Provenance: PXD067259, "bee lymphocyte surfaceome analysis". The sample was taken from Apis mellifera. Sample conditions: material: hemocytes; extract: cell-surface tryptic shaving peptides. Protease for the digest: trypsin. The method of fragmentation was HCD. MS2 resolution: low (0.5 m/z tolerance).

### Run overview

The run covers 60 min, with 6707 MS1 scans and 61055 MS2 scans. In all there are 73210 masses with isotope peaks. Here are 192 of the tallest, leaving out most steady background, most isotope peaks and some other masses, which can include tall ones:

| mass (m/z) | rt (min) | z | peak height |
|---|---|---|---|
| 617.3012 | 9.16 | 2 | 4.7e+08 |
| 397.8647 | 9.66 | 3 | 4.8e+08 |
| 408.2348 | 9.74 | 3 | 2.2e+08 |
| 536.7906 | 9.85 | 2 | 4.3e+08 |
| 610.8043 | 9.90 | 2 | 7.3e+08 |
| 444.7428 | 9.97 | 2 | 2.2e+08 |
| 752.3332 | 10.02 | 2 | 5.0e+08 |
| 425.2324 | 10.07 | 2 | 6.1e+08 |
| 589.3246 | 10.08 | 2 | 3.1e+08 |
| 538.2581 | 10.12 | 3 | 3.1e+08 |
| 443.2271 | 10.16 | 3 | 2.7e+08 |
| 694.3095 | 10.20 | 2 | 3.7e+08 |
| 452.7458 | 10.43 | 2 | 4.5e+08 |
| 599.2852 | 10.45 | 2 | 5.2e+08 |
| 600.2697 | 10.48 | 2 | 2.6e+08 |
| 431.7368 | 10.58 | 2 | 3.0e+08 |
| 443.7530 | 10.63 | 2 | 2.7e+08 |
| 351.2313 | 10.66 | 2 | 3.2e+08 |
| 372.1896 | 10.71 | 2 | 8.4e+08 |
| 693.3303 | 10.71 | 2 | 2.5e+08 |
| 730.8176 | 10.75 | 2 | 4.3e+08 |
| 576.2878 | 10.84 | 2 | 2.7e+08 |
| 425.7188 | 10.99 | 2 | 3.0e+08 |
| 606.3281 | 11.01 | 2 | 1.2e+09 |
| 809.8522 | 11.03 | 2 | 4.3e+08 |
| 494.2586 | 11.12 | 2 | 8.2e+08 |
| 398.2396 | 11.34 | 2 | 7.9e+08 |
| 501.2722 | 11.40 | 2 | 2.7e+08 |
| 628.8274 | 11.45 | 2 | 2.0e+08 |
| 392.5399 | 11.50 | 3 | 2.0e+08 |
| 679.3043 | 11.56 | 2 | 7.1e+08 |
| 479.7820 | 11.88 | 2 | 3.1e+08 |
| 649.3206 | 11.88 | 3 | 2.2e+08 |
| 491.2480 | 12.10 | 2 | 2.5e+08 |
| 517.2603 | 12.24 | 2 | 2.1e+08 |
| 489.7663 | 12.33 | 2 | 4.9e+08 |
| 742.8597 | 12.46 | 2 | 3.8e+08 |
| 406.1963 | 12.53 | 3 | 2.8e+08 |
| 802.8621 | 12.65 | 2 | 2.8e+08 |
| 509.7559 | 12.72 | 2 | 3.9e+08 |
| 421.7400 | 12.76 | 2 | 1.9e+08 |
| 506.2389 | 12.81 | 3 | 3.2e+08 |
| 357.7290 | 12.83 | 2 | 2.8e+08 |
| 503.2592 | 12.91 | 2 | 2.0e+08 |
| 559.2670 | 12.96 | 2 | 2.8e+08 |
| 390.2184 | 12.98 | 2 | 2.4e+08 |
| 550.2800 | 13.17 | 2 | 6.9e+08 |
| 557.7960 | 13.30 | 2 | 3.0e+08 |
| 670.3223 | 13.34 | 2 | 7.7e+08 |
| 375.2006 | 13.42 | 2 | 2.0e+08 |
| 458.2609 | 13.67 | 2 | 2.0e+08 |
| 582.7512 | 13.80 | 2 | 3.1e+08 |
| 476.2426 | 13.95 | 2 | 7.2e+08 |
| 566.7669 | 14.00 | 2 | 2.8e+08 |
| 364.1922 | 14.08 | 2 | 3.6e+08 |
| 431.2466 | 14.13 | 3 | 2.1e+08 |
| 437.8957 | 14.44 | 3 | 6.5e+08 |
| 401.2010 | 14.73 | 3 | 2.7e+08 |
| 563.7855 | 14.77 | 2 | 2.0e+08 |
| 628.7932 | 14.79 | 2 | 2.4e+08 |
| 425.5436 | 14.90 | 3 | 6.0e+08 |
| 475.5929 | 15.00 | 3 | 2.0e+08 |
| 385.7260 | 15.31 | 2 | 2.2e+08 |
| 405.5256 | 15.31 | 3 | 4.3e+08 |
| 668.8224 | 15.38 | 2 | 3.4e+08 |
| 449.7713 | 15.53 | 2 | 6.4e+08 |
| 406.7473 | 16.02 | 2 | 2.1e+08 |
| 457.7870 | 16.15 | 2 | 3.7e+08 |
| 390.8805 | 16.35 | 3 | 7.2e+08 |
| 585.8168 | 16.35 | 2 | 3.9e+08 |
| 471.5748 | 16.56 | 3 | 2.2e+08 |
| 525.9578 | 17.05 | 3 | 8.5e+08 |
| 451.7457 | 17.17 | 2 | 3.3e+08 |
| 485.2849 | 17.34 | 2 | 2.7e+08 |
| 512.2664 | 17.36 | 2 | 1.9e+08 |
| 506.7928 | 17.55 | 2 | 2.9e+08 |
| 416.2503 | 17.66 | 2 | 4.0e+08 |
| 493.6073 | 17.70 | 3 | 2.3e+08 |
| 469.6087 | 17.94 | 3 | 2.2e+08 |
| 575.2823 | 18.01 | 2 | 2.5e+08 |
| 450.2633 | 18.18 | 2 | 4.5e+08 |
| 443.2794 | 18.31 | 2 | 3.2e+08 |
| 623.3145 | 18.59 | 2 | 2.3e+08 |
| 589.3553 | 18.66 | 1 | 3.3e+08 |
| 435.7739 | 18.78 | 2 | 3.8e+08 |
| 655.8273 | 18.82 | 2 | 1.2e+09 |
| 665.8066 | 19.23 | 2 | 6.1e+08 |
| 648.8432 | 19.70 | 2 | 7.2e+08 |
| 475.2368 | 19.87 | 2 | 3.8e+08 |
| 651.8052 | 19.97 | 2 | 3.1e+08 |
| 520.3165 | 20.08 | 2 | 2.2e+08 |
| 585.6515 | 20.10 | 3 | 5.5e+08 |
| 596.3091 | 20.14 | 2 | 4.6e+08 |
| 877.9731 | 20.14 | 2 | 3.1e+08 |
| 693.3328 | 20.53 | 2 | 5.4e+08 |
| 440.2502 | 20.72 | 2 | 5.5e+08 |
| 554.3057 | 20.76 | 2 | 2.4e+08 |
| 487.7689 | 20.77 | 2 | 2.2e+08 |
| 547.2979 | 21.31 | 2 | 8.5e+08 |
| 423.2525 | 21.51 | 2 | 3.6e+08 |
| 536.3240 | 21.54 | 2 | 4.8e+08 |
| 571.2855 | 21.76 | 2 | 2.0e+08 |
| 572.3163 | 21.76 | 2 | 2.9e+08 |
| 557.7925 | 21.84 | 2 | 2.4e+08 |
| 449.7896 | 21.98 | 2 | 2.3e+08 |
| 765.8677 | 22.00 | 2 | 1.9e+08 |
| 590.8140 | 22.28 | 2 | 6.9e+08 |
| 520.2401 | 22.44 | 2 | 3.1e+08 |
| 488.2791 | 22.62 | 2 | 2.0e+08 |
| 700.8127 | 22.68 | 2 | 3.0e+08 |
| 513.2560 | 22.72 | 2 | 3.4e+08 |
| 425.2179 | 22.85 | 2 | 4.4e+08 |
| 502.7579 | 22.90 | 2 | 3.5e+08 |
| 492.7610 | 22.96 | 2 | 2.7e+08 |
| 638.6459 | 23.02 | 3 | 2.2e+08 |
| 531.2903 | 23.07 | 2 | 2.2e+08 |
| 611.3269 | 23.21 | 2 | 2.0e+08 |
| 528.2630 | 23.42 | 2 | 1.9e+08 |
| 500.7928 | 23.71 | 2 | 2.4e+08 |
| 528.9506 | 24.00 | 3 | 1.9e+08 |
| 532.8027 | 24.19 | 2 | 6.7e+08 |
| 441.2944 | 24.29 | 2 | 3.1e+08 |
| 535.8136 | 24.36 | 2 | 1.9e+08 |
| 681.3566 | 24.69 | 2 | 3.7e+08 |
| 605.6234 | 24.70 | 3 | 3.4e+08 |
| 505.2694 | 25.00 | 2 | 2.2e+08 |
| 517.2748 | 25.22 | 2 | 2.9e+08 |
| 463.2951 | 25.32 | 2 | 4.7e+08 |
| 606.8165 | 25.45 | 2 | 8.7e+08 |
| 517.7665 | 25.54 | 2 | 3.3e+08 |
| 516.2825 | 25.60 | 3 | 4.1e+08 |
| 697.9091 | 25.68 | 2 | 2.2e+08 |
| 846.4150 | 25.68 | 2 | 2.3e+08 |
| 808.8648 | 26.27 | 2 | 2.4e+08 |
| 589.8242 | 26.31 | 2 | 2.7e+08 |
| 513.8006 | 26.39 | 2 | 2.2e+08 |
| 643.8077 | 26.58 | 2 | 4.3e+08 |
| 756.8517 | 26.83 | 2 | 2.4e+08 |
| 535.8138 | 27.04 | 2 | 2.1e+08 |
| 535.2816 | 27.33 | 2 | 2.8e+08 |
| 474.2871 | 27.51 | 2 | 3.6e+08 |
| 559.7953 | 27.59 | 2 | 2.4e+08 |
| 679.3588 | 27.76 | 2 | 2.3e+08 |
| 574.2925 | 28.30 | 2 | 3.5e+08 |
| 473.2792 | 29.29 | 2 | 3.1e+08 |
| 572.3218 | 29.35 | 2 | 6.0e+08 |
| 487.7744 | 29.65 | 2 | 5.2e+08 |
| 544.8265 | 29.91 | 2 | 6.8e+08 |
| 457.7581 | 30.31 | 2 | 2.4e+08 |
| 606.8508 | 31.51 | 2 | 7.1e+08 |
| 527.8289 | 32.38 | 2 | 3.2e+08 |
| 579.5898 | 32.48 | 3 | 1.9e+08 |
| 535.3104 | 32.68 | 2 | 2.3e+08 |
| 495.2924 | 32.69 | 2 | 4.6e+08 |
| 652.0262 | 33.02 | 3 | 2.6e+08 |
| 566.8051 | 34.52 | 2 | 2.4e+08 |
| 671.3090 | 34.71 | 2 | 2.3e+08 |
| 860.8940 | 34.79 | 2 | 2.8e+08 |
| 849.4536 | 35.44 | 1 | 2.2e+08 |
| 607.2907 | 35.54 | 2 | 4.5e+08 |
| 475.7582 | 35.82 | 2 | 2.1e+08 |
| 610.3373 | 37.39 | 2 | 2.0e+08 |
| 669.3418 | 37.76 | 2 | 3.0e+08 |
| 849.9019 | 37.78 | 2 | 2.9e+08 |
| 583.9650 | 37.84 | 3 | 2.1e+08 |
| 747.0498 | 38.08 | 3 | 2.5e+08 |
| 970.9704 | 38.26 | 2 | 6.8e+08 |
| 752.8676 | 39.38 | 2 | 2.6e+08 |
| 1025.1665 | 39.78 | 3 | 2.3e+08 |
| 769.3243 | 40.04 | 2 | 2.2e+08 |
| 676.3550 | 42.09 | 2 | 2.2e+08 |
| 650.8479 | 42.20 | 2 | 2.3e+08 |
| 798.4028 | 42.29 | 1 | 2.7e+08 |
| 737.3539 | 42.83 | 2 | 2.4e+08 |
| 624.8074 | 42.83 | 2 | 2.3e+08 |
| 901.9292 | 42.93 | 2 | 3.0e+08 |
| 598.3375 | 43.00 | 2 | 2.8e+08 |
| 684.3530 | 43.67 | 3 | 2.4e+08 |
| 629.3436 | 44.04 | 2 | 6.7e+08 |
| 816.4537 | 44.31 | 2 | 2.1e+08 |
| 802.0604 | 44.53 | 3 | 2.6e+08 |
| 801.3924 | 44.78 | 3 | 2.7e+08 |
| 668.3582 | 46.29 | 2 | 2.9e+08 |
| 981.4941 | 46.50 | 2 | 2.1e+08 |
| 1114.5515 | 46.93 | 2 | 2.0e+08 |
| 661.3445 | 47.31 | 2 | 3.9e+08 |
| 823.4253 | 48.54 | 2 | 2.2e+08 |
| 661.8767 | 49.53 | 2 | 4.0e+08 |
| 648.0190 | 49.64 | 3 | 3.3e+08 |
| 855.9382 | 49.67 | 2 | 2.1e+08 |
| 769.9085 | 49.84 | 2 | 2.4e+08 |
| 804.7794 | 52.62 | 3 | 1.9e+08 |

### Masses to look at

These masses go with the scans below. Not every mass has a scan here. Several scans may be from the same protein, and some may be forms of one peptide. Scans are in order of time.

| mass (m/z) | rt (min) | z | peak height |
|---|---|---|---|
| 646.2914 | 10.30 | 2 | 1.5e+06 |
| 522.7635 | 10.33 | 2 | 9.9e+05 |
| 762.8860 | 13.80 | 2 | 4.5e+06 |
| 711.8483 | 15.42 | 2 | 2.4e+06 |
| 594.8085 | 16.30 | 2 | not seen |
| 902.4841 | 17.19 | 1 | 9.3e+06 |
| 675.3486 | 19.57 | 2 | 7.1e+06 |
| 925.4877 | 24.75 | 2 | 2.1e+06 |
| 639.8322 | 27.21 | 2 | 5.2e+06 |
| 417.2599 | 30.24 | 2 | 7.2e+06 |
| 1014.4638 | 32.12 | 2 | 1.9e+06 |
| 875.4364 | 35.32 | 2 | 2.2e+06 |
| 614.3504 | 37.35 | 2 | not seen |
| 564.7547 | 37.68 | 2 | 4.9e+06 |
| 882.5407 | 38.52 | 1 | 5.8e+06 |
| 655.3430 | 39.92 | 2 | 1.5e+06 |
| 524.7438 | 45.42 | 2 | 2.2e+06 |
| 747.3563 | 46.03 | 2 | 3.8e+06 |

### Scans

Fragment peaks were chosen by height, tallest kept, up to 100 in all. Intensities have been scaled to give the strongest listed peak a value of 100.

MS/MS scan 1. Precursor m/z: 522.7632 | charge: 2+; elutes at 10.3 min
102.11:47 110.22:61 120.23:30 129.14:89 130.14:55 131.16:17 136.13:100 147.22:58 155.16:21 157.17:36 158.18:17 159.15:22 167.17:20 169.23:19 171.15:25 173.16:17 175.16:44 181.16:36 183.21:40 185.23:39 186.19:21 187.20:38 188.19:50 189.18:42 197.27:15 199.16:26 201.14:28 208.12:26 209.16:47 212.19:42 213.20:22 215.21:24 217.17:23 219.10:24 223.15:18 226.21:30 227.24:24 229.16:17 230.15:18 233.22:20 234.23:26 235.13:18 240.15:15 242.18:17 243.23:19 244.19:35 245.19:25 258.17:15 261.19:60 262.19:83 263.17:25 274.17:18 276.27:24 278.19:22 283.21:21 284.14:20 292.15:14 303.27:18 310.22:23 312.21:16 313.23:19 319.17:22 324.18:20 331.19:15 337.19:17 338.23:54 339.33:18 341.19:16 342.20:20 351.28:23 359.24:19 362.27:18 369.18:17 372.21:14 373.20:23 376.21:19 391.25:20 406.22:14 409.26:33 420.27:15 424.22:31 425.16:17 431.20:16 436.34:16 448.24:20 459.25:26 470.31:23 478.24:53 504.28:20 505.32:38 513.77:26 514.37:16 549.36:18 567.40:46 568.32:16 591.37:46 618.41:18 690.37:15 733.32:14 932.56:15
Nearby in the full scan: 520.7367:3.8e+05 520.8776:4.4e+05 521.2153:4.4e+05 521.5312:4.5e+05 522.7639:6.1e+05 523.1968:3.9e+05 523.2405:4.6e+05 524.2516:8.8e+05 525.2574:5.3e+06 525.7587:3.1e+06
Candidate: QPEVLSEDK (99%)
From: Pre-mRNA-processing-splicing factor 8 (551620, A0A7M7R7Y0)
Peaks accounted for: {"129.14": "y1-H2O", "147.22": "y1", "208.12": "b2-H2O", "209.16": "b2-NH3", "226.21": "b2", "262.19": "y2", "337.19": "b3-H2O", "338.23": "b3-NH3", "373.20": "y3-H2O", "391.25": "y3", "478.24": "y4", "513.77": "p-H2O^2", "549.36": "b5-H2O", "567.40": "b5", "568.32": "b5 M+1", "591.37": "y5", "690.37": "y6"}

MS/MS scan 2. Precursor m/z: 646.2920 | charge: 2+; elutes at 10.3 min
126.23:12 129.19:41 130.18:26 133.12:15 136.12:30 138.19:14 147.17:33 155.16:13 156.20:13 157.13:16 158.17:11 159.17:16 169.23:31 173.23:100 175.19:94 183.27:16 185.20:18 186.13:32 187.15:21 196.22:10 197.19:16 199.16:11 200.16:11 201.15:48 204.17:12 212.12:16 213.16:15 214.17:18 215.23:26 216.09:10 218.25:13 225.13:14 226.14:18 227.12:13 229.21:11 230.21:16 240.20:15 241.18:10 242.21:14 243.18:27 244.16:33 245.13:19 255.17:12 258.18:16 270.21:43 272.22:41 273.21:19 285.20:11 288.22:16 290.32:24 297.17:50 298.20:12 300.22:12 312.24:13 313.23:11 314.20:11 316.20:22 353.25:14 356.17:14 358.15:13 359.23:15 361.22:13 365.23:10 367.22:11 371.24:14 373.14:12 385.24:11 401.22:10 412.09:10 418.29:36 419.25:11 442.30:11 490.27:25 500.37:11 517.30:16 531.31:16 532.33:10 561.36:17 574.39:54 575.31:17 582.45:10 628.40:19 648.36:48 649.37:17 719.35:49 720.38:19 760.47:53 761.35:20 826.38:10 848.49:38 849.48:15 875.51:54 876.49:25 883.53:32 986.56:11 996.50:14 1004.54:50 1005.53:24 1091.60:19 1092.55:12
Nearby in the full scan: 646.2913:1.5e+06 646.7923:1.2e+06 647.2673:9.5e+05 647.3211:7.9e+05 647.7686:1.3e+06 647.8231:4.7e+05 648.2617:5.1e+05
Candidate: SSLEDGEGVGADR (99%)
From: Pre-mRNA-processing-splicing factor 8 (551620, A0A7M7R7Y0)
Peaks accounted for: {"147.17": "a2", "157.13": "b2-H2O", "175.19": "y1 or b2", "270.21": "b3-H2O", "288.22": "b3", "290.32": "y2", "361.22": "y3", "418.29": "y4", "419.25": "y4 M+1", "500.37": "y5-NH3", "517.30": "y5", "532.33": "b5", "574.39": "y6", "575.31": "y6 M+1", "760.47": "y8", "761.35": "y8 M+1", "875.51": "y9", "876.49": "y9 M+1", "986.56": "y10-H2O", "1004.54": "y10", "1005.53": "y10 M+1"}

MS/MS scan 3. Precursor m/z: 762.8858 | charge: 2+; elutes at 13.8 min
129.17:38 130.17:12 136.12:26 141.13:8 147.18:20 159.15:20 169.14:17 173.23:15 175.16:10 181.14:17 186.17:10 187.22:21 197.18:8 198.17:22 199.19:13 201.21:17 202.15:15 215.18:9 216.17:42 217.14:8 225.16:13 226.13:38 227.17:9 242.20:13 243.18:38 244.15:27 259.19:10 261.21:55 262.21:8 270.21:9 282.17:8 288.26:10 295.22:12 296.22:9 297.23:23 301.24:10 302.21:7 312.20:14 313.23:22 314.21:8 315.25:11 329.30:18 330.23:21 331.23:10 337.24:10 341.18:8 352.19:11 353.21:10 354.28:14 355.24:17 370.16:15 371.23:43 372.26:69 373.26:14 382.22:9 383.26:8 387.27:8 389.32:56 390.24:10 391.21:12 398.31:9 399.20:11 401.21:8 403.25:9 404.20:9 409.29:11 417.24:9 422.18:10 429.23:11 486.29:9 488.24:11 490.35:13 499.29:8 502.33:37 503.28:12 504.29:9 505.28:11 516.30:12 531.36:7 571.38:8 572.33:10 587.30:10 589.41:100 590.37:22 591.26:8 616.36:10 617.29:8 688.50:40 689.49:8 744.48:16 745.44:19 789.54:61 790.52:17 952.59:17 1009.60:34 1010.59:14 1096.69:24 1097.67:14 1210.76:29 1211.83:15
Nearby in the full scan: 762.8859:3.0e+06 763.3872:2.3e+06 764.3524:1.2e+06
Candidate: VSQNSGYTVSIQNK (99%)
From: oligopeptidase A (412154, A0A7M7TFB1)
Peaks accounted for: {"129.17": "y1-H2O", "136.12": "immonium Y", "147.18": "y1", "159.15": "a2", "169.14": "b2-H2O", "187.22": "b2", "243.18": "y2-H2O", "261.21": "y2", "297.23": "b3-H2O", "315.25": "b3", "371.23": "y3-H2O", "372.26": "y3-NH3", "373.26": "y3-NH3 M+1", "389.32": "y3", "390.24": "y3 M+1", "401.21": "a4", "429.23": "b4", "488.24": "a5", "499.29": "b5-NH3", "502.33": "y4", "503.28": "y4 M+1", "516.30": "b5", "571.38": "y5-H2O", "589.41": "y5", "590.37": "y5 M+1", "688.50": "y6", "689.49": "y6 M+1", "789.54": "y7", "790.52": "y7 M+1", "952.59": "y8", "1009.60": "y9", "1010.59": "y9 M+1", "1096.69": "y10", "1097.67": "y10 M+1", "1210.76": "y11", "1211.83": "y11 M+1"}

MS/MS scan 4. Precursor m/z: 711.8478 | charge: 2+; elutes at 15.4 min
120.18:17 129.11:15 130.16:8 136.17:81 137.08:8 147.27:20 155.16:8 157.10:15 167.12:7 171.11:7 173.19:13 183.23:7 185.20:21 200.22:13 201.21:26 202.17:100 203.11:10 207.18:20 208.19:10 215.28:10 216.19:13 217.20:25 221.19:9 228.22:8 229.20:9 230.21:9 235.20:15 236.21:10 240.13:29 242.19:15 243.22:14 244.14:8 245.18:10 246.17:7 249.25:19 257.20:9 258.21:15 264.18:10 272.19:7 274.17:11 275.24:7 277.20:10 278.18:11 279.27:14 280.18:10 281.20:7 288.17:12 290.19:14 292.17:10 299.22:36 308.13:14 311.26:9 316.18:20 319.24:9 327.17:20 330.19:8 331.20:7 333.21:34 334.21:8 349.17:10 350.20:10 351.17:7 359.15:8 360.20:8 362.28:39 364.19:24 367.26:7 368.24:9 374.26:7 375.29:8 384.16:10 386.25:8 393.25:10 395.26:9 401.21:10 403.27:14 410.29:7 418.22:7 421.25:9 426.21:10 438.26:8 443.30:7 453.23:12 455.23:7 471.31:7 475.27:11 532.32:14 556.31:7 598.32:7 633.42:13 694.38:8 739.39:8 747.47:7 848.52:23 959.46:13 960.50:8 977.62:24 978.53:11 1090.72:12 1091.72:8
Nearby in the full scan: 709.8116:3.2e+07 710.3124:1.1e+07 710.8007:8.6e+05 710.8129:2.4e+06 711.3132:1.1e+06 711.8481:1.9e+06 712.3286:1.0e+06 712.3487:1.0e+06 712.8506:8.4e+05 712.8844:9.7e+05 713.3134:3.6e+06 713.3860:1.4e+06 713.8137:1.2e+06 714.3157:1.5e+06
Candidate: SNMLETNTGISQK (99%)
From: oligopeptidase A (412154, A0A7M7TFB1)
Peaks accounted for: {"147.27": "y1", "185.20": "b2-NH3", "202.17": "b2", "257.20": "y2-H2O", "258.21": "y2-NH3", "275.24": "y2", "316.18": "b3-NH3", "333.21": "b3", "362.28": "y3", "374.26": "y7^2", "418.22": "a4", "475.27": "y4", "532.32": "y5", "633.42": "y6", "747.47": "y7", "848.52": "y8", "977.62": "y9", "978.53": "y9 M+1", "1090.72": "y10", "1091.72": "y10 M+1"}

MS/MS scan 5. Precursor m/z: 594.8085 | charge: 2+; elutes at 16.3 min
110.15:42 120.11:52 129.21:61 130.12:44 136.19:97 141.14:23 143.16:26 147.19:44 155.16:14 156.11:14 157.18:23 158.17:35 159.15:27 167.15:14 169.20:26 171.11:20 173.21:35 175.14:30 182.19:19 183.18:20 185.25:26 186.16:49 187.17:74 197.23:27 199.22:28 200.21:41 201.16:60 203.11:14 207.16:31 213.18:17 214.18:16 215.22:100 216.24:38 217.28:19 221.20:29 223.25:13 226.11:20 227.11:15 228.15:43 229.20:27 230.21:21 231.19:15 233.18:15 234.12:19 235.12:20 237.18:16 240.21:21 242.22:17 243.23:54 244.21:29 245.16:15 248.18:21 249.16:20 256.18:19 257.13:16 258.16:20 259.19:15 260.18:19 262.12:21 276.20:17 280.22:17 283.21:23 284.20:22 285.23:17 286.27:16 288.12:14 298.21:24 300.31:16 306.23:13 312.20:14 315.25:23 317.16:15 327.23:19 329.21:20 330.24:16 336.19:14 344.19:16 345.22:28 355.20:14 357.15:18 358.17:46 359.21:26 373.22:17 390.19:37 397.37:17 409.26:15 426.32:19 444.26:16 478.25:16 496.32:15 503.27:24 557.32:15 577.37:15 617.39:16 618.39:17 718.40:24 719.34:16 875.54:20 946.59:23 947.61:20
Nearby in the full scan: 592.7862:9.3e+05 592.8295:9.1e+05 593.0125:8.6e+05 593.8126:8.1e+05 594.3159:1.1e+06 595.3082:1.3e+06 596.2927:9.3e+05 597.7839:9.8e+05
Candidate: IEDLTNINEK (99%)
From: Centromere-associated protein E isoform X1 (LOC409243, A0A7M7MLM5)
Peaks accounted for: {"129.21": "y1-H2O", "147.19": "y1", "215.22": "a2", "243.23": "b2", "276.20": "y2", "358.17": "b3", "390.19": "y3", "503.27": "y4", "617.39": "y5", "718.40": "y6", "946.59": "y8"}

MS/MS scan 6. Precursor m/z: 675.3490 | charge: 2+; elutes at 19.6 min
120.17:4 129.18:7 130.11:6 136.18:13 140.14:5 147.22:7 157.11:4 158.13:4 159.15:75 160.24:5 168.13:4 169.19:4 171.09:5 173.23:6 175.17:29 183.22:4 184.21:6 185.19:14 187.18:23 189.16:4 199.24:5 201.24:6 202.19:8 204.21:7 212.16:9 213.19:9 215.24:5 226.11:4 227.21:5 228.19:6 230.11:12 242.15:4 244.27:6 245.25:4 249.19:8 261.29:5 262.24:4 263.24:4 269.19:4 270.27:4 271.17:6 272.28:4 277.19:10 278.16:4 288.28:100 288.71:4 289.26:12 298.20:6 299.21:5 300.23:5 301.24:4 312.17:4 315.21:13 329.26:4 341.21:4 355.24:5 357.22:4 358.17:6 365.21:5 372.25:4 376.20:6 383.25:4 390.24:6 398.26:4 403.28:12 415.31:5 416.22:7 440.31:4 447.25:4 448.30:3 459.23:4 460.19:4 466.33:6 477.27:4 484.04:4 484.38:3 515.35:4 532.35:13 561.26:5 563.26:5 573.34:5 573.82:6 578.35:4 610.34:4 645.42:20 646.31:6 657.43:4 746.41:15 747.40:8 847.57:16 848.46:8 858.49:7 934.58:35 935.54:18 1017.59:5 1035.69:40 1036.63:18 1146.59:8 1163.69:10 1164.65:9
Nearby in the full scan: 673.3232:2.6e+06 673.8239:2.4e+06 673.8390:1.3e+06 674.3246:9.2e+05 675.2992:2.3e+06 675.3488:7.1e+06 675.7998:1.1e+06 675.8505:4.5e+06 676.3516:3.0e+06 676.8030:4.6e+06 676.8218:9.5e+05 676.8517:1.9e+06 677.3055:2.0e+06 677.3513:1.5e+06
Candidate: SVQTSTTLEDIR (99%)
From: oligopeptidase A (412154, A0A7M7TFB1)
Peaks accounted for: {"158.13": "y1-NH3", "159.15": "a2", "169.19": "b2-H2O", "175.17": "y1", "187.18": "b2", "288.28": "y2", "298.20": "b3-NH3", "315.21": "b3", "398.26": "b4-H2O", "403.28": "y3", "416.22": "b4", "515.35": "y4-NH3", "532.35": "y4", "645.42": "y5", "646.31": "y5 M+1", "746.41": "y6", "747.40": "y6 M+1", "847.57": "y7", "848.46": "y7 M+1", "934.58": "y8", "935.54": "y8 M+1", "1017.59": "y9-H2O", "1035.69": "y9", "1036.63": "y9 M+1", "1146.59": "y10-NH3", "1163.69": "y10", "1164.65": "y10 M+1"}

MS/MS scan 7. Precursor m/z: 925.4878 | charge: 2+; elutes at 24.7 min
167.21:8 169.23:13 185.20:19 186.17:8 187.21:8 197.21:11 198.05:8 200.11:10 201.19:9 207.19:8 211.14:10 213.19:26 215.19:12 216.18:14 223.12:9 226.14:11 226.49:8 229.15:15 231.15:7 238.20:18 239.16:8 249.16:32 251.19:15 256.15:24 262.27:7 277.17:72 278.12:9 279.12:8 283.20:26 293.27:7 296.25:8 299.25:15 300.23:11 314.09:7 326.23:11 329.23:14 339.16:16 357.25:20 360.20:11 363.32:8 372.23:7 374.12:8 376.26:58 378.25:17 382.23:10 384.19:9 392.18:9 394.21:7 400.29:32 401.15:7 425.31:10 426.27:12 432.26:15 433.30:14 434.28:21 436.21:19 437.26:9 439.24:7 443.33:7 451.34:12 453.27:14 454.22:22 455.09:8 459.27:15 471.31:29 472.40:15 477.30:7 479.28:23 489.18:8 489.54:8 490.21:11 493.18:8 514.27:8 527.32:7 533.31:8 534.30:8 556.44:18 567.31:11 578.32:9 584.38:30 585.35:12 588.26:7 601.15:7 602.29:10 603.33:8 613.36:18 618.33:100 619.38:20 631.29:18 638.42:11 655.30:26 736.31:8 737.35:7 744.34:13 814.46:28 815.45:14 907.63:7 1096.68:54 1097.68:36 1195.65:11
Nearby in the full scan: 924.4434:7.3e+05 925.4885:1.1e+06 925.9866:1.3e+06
Candidate: PSATNIAVPGQPVPSATDK (99%)
From: Probable ATP-dependent RNA helicase DDX46 (727008, A0A7M7G045)
Peaks accounted for: {"167.21": "b2-H2O", "185.20": "b2", "238.20": "b3-H2O", "256.15": "b3", "262.27": "y2", "329.23": "a4", "339.16": "b4-H2O", "357.25": "b4", "363.32": "y3", "434.28": "y4", "443.33": "a5", "453.27": "b5-H2O", "454.22": "b5-NH3", "455.09": "b5-NH3 M+1", "471.31": "b5", "556.44": "a6", "567.31": "b6-NH3", "584.38": "b6", "585.35": "b6 M+1", "618.33": "y6", "619.38": "y6 M+1", "638.42": "b7-NH3", "655.30": "b7", "814.46": "y8", "815.45": "y8 M+1", "1096.68": "y11", "1097.68": "y11 M+1", "1195.65": "y12"}

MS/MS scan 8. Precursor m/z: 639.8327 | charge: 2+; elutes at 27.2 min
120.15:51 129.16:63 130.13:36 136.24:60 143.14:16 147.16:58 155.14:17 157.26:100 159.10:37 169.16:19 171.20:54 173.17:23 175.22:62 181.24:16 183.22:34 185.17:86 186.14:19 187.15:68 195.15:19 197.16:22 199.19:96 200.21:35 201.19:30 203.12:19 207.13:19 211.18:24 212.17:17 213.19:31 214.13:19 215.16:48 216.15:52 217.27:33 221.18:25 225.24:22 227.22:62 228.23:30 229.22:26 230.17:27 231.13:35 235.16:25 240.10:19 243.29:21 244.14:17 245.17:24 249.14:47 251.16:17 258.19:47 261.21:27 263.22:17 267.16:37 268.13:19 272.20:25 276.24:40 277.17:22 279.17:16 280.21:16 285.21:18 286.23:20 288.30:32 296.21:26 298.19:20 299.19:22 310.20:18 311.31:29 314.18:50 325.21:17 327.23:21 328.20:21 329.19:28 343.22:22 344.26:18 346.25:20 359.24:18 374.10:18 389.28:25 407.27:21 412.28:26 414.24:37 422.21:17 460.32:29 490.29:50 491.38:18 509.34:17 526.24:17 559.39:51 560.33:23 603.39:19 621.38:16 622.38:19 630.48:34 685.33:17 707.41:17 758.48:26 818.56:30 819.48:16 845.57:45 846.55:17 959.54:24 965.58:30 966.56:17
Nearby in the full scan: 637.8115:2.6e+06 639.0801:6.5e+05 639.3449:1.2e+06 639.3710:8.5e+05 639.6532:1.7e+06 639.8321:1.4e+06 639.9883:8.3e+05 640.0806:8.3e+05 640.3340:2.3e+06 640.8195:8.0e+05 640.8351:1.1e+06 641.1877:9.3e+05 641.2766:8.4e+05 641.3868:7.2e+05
Candidate: SPEFTNITIEK (99%)
From: oligopeptidase A (412154, A0A7M7TFB1)
Peaks accounted for: {"120.15": "immonium F", "129.16": "y1-H2O", "147.16": "y1", "157.26": "a2", "185.17": "b2", "276.24": "y2", "286.23": "a3", "296.21": "b3-H2O", "314.18": "b3", "359.24": "y6^2", "389.28": "y3", "490.29": "y4", "491.38": "y4 M+1", "603.39": "y5", "818.56": "y7", "819.48": "y7 M+1", "965.58": "y8", "966.56": "y8 M+1"}

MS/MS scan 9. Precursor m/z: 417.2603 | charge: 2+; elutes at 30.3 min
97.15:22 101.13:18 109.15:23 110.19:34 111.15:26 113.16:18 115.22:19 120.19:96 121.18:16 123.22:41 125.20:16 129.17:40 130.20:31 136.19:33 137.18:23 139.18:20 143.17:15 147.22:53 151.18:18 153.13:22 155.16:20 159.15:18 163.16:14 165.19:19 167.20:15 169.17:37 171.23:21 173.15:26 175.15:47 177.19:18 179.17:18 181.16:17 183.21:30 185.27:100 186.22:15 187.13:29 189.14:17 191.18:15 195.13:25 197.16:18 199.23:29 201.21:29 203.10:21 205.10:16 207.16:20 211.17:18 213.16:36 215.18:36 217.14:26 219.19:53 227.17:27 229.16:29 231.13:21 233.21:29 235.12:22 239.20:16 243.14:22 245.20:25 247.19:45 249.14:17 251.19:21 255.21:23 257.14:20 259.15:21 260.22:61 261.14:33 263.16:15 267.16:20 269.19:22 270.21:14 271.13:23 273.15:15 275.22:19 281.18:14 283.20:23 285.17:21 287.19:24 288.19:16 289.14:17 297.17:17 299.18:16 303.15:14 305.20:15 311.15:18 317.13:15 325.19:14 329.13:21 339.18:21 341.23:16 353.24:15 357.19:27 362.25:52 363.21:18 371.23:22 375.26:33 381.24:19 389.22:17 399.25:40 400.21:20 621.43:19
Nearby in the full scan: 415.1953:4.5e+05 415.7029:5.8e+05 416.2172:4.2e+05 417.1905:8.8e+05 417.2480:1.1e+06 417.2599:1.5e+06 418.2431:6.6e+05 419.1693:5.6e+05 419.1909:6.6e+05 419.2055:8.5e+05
Candidate: not identified

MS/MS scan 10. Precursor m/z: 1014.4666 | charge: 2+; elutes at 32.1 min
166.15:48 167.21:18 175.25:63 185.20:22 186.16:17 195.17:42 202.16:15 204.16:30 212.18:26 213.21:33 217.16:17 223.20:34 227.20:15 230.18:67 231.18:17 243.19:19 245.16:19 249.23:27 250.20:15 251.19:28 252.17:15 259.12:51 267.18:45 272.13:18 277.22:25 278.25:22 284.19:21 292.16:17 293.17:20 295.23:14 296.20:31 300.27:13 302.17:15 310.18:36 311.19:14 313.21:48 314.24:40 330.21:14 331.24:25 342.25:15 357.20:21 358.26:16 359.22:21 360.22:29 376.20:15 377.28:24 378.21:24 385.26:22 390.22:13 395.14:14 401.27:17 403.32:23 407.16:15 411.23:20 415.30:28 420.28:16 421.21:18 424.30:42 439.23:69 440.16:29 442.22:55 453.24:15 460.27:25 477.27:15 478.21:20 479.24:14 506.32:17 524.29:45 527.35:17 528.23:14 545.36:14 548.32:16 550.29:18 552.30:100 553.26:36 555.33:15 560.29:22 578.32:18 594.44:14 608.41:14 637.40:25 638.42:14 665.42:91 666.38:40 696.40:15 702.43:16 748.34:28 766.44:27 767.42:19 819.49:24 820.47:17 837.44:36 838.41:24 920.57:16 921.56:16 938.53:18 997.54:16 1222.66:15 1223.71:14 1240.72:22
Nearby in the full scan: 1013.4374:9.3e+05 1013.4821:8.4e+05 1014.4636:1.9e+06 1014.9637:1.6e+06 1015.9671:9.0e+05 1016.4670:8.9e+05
Candidate: HGDEIITATTSNYETQTF (99%)
From: Pre-mRNA-processing-splicing factor 8 (551620, A0A7M7R7Y0)
Peaks accounted for: {"166.15": "y1", "195.17": "b2", "249.23": "y2-H2O", "267.18": "y2", "292.16": "b3-H2O", "310.18": "b3", "377.28": "y3-H2O", "378.21": "y3-NH3", "395.14": "y3", "411.23": "a4", "421.21": "b4-H2O", "439.23": "b4", "524.29": "a5", "552.30": "b5", "553.26": "b5 M+1", "637.40": "a6", "665.42": "b6", "666.38": "b6 M+1", "748.34": "b7-H2O", "766.44": "b7", "819.49": "b8-H2O", "837.44": "b8", "838.41": "b8 M+1", "920.57": "b9-H2O", "938.53": "b9", "1222.66": "b12-H2O", "1223.71": "b12-H2O M+1", "1240.72": "b12"}

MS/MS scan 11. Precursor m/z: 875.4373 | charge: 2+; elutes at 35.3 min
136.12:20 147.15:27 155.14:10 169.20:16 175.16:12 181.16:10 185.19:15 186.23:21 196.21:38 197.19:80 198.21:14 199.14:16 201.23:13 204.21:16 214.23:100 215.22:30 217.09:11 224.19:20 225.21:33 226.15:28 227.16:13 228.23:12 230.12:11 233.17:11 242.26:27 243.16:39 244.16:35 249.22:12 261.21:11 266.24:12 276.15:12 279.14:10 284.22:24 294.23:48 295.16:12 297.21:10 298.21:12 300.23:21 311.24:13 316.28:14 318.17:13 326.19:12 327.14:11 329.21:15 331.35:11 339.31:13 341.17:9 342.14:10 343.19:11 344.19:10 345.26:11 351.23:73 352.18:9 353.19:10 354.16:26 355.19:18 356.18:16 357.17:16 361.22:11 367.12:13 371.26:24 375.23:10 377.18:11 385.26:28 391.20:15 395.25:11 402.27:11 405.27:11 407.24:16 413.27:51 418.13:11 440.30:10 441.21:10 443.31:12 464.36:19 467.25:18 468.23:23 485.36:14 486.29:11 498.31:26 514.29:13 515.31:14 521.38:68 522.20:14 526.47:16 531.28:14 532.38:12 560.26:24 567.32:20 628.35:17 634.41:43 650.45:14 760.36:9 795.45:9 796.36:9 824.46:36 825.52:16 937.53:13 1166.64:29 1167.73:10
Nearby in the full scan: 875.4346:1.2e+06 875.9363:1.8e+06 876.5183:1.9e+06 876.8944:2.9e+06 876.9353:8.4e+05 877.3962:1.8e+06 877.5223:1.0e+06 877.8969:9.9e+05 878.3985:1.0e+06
Candidate: QIENVNDISSENLFK (99%)
From: oligopeptidase A (412154, A0A7M7TFB1)
Peaks accounted for: {"147.15": "y1", "214.23": "a2", "224.19": "b2-H2O", "225.21": "b2-NH3", "242.26": "b2", "294.23": "y2", "343.19": "a3", "353.19": "b3-H2O", "354.16": "b3-NH3", "371.26": "b3", "407.24": "y3", "467.25": "b4-H2O", "468.23": "b4-NH3", "485.36": "b4", "521.38": "y4", "522.20": "y4 M+1", "567.32": "b5-NH3", "650.45": "y5", "795.45": "b7-H2O", "824.46": "y7", "825.52": "y7 M+1", "937.53": "y8", "1166.64": "y10", "1167.73": "y10 M+1"}

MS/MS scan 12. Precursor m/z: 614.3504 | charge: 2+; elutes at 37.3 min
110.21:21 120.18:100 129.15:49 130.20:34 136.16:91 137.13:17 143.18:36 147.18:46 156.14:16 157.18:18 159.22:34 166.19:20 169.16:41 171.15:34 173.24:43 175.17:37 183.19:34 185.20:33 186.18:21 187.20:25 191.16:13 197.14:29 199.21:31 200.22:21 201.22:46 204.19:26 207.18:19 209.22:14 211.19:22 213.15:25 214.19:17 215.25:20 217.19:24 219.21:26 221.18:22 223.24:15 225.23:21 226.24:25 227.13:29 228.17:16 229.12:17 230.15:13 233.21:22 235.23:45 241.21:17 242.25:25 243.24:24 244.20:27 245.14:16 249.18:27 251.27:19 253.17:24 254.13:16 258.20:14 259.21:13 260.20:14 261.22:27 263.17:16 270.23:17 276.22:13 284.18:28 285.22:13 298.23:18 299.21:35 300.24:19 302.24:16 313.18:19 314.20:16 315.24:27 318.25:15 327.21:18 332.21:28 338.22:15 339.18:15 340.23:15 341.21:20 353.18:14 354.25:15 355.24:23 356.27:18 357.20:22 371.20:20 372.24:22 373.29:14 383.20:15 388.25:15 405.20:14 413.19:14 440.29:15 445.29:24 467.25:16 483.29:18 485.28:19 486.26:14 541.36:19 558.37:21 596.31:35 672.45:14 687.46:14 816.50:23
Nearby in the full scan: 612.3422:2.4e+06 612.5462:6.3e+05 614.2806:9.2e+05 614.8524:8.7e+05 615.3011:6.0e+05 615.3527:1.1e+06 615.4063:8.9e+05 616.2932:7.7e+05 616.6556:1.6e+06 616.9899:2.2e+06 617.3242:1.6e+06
Candidate: VAQLEELLQGK (90%)
From: Centromere-associated protein E isoform X1 (LOC409243, A0A7M7MLM5)
Peaks accounted for: {"129.15": "y1-H2O", "143.18": "a2", "147.18": "y1", "171.15": "b2", "204.19": "y2", "299.21": "b3", "332.21": "y3", "445.29": "y4", "541.36": "b5", "558.37": "y5", "687.46": "y6", "816.50": "y7"}

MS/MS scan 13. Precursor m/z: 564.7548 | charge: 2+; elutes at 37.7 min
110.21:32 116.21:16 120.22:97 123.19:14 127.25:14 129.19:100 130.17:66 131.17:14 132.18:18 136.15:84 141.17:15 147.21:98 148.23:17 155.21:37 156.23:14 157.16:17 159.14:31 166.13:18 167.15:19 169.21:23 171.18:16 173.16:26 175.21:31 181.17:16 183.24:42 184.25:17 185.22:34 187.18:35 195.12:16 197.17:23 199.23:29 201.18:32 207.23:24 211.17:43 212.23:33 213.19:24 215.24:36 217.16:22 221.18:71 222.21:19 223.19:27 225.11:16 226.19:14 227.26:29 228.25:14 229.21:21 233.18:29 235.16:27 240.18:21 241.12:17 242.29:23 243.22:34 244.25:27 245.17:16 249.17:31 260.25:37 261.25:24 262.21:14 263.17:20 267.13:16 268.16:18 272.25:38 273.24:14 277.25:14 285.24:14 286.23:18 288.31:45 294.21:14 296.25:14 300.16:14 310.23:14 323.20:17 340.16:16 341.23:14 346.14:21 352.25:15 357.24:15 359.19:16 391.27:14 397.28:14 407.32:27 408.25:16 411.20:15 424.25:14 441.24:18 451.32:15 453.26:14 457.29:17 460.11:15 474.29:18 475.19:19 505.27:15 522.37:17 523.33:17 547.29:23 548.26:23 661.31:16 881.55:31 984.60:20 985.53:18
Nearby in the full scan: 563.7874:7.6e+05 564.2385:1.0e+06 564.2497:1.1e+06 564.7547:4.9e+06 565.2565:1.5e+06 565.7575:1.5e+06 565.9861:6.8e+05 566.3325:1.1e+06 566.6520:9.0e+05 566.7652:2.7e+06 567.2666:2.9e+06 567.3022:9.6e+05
Candidate: not identified

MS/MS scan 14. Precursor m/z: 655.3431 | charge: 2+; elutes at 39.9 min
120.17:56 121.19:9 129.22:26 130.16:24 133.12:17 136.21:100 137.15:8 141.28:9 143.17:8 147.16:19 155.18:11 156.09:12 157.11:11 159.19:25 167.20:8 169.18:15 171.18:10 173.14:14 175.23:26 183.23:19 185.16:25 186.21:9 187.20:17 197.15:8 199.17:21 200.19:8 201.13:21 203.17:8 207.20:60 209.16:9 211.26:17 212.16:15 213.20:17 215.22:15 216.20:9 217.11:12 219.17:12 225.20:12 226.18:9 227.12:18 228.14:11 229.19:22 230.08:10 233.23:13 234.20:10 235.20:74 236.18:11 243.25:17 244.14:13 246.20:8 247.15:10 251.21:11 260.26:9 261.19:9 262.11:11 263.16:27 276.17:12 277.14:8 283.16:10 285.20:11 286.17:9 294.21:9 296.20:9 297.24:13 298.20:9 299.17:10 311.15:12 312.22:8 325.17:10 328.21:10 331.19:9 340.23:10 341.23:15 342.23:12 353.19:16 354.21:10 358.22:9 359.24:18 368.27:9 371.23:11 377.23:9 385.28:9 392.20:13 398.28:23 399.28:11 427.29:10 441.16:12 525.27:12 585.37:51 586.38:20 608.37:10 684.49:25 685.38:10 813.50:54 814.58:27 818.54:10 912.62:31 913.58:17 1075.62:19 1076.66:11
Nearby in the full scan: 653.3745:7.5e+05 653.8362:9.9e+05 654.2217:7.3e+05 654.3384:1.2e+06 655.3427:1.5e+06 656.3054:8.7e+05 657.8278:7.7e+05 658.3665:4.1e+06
Candidate: SFYVEVPEIAR (99%)
From: Probable ATP-dependent RNA helicase DDX46 (727008, A0A7M7G045)
Peaks accounted for: {"120.17": "immonium F", "136.21": "immonium Y", "175.23": "y1", "207.20": "a2", "217.11": "b2-H2O", "229.19": "y2-NH3", "235.20": "b2", "246.20": "y2", "359.24": "y3", "398.28": "b3", "585.37": "y5", "586.38": "y5 M+1", "608.37": "b5-H2O", "684.49": "y6", "685.38": "y6 M+1", "813.50": "y7", "814.58": "y7 M+1", "912.62": "y8", "913.58": "y8 M+1", "1075.62": "y9", "1076.66": "y9 M+1"}

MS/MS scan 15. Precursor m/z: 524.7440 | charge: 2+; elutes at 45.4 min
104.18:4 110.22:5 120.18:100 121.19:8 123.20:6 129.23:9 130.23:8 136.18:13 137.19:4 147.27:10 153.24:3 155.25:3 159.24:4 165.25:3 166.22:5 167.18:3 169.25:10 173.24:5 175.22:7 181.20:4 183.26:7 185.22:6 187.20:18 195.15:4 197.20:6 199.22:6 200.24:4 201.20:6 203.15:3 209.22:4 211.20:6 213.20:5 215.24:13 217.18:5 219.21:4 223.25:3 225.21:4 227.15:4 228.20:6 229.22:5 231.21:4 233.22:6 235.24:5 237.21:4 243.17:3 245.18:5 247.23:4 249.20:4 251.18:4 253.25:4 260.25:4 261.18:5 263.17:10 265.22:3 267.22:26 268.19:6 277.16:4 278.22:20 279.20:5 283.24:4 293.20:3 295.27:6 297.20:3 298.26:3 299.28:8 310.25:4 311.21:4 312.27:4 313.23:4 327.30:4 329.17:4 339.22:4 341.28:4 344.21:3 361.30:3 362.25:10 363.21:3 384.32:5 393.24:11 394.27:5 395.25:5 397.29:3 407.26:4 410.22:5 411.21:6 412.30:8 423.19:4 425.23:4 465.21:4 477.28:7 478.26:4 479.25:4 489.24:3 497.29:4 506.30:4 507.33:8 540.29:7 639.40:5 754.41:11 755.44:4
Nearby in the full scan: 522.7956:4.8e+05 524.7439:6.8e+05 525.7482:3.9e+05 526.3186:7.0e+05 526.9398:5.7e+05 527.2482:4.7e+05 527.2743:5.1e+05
Candidate: FFDVFDMK (99%)
From: oligopeptidase A (412154, A0A7M7TFB1)
Peaks accounted for: {"104.18": "immonium M", "129.23": "y1-H2O", "147.27": "y1", "267.22": "a2", "277.16": "b2-H2O", "278.22": "y2", "295.27": "b2", "393.24": "y3", "410.22": "b3", "540.29": "y4", "639.40": "y5", "754.41": "y6", "755.44": "y6 M+1"}

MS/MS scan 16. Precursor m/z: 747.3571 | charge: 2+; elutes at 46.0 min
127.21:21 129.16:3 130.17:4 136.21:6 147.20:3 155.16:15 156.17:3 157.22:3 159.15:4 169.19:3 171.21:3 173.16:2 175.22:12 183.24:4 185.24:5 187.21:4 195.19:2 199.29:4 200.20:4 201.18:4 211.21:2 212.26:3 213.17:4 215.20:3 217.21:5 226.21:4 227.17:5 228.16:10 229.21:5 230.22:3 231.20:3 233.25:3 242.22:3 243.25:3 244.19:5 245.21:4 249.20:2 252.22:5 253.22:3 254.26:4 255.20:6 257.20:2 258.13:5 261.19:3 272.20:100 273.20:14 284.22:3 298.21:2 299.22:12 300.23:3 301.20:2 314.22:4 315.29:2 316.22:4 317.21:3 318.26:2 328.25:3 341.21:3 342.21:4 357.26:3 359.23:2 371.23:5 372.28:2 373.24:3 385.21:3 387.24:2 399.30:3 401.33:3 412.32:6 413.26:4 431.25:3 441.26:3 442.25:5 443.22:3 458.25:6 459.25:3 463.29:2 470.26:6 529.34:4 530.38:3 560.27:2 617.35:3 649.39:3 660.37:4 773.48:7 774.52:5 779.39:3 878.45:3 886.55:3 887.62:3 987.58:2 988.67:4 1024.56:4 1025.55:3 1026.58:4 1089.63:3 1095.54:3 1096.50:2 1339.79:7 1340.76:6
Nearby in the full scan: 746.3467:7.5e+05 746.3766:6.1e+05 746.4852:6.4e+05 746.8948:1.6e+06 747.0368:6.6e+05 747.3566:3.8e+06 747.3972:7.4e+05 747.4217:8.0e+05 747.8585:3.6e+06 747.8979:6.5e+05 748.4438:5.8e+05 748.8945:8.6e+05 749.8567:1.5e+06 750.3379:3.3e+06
Candidate: GPPFAFVEFDDPR (99%)
From: Serine/arginine-rich splicing factor 1B (410040, A0A7M7MUY5)
Peaks accounted for: {"127.21": "a2", "155.16": "b2", "157.22": "y1-H2O", "175.22": "y1", "252.22": "b3", "254.26": "y2-H2O", "255.20": "y2-NH3", "272.20": "y2", "371.23": "a4", "387.24": "y3", "399.30": "b4", "442.25": "a5", "470.26": "b5", "617.35": "b6", "649.39": "y5", "1024.56": "y8", "1025.55": "y8 M+1", "1089.63": "b10-H2O", "1095.54": "y9", "1096.50": "y9 M+1", "1339.79": "y11", "1340.76": "y11 M+1"}

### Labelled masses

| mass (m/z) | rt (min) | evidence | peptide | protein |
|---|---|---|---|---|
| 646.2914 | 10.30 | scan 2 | SSLEDGEGVGADR | Pre-mRNA-processing-splicing factor 8 (A0A7M7R7Y0) |
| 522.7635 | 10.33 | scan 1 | QPEVLSEDK | Pre-mRNA-processing-splicing factor 8 (A0A7M7R7Y0) |
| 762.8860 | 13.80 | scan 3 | VSQNSGYTVSIQNK | oligopeptidase A (A0A7M7TFB1) |
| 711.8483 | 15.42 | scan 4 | SNMLETNTGISQK | oligopeptidase A (A0A7M7TFB1) |
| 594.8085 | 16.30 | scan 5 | IEDLTNINEK | Centromere-associated protein E isoform X1 (A0A7M7MLM5) |
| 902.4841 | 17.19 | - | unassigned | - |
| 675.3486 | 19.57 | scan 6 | SVQTSTTLEDIR | oligopeptidase A (A0A7M7TFB1) |
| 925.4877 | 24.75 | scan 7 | PSATNIAVPGQPVPSATDK | Probable ATP-dependent RNA helicase DDX46 (A0A7M7G045) |
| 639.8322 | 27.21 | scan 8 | SPEFTNITIEK | oligopeptidase A (A0A7M7TFB1) |
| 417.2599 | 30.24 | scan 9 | unassigned | - |
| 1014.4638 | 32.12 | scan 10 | HGDEIITATTSNYETQTF | Pre-mRNA-processing-splicing factor 8 (A0A7M7R7Y0) |
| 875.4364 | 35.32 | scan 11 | QIENVNDISSENLFK | oligopeptidase A (A0A7M7TFB1) |
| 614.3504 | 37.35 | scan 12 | VAQLEELLQGK | Centromere-associated protein E isoform X1 (A0A7M7MLM5) |
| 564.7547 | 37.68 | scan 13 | unassigned | - |
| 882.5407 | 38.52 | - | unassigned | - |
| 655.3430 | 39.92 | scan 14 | SFYVEVPEIAR | Probable ATP-dependent RNA helicase DDX46 (A0A7M7G045) |
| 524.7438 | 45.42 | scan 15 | FFDVFDMK | oligopeptidase A (A0A7M7TFB1) |
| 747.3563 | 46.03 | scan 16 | GPPFAFVEFDDPR | Serine/arginine-rich splicing factor 1B (A0A7M7MUY5) |

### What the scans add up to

- Scans 1, 2 and 10: 3 peptides of Pre-mRNA-processing-splicing factor 8 (551620, A0A7M7R7Y0). These scans cover residues 61-69, 2089-2106 and 2357-2369 of its 2374 residues.
- Scans 3, 4, 6, 8, 11 and 15: 6 peptides of oligopeptidase A (412154, A0A7M7TFB1). These scans cover residues 56-66, 88-102, 301-312, 442-449, 473-486 and 735-747 of its 755 residues.
- Scans 5 and 12: 2 peptides of Centromere-associated protein E isoform X1 (LOC409243, A0A7M7MLM5). These scans cover residues 95-105 and 2885-2894 of its 3110 residues.
- Scans 7 and 14: 2 peptides of Probable ATP-dependent RNA helicase DDX46 (727008, A0A7M7G045). These scans cover residues 330-340 and 829-847 of its 1030 residues.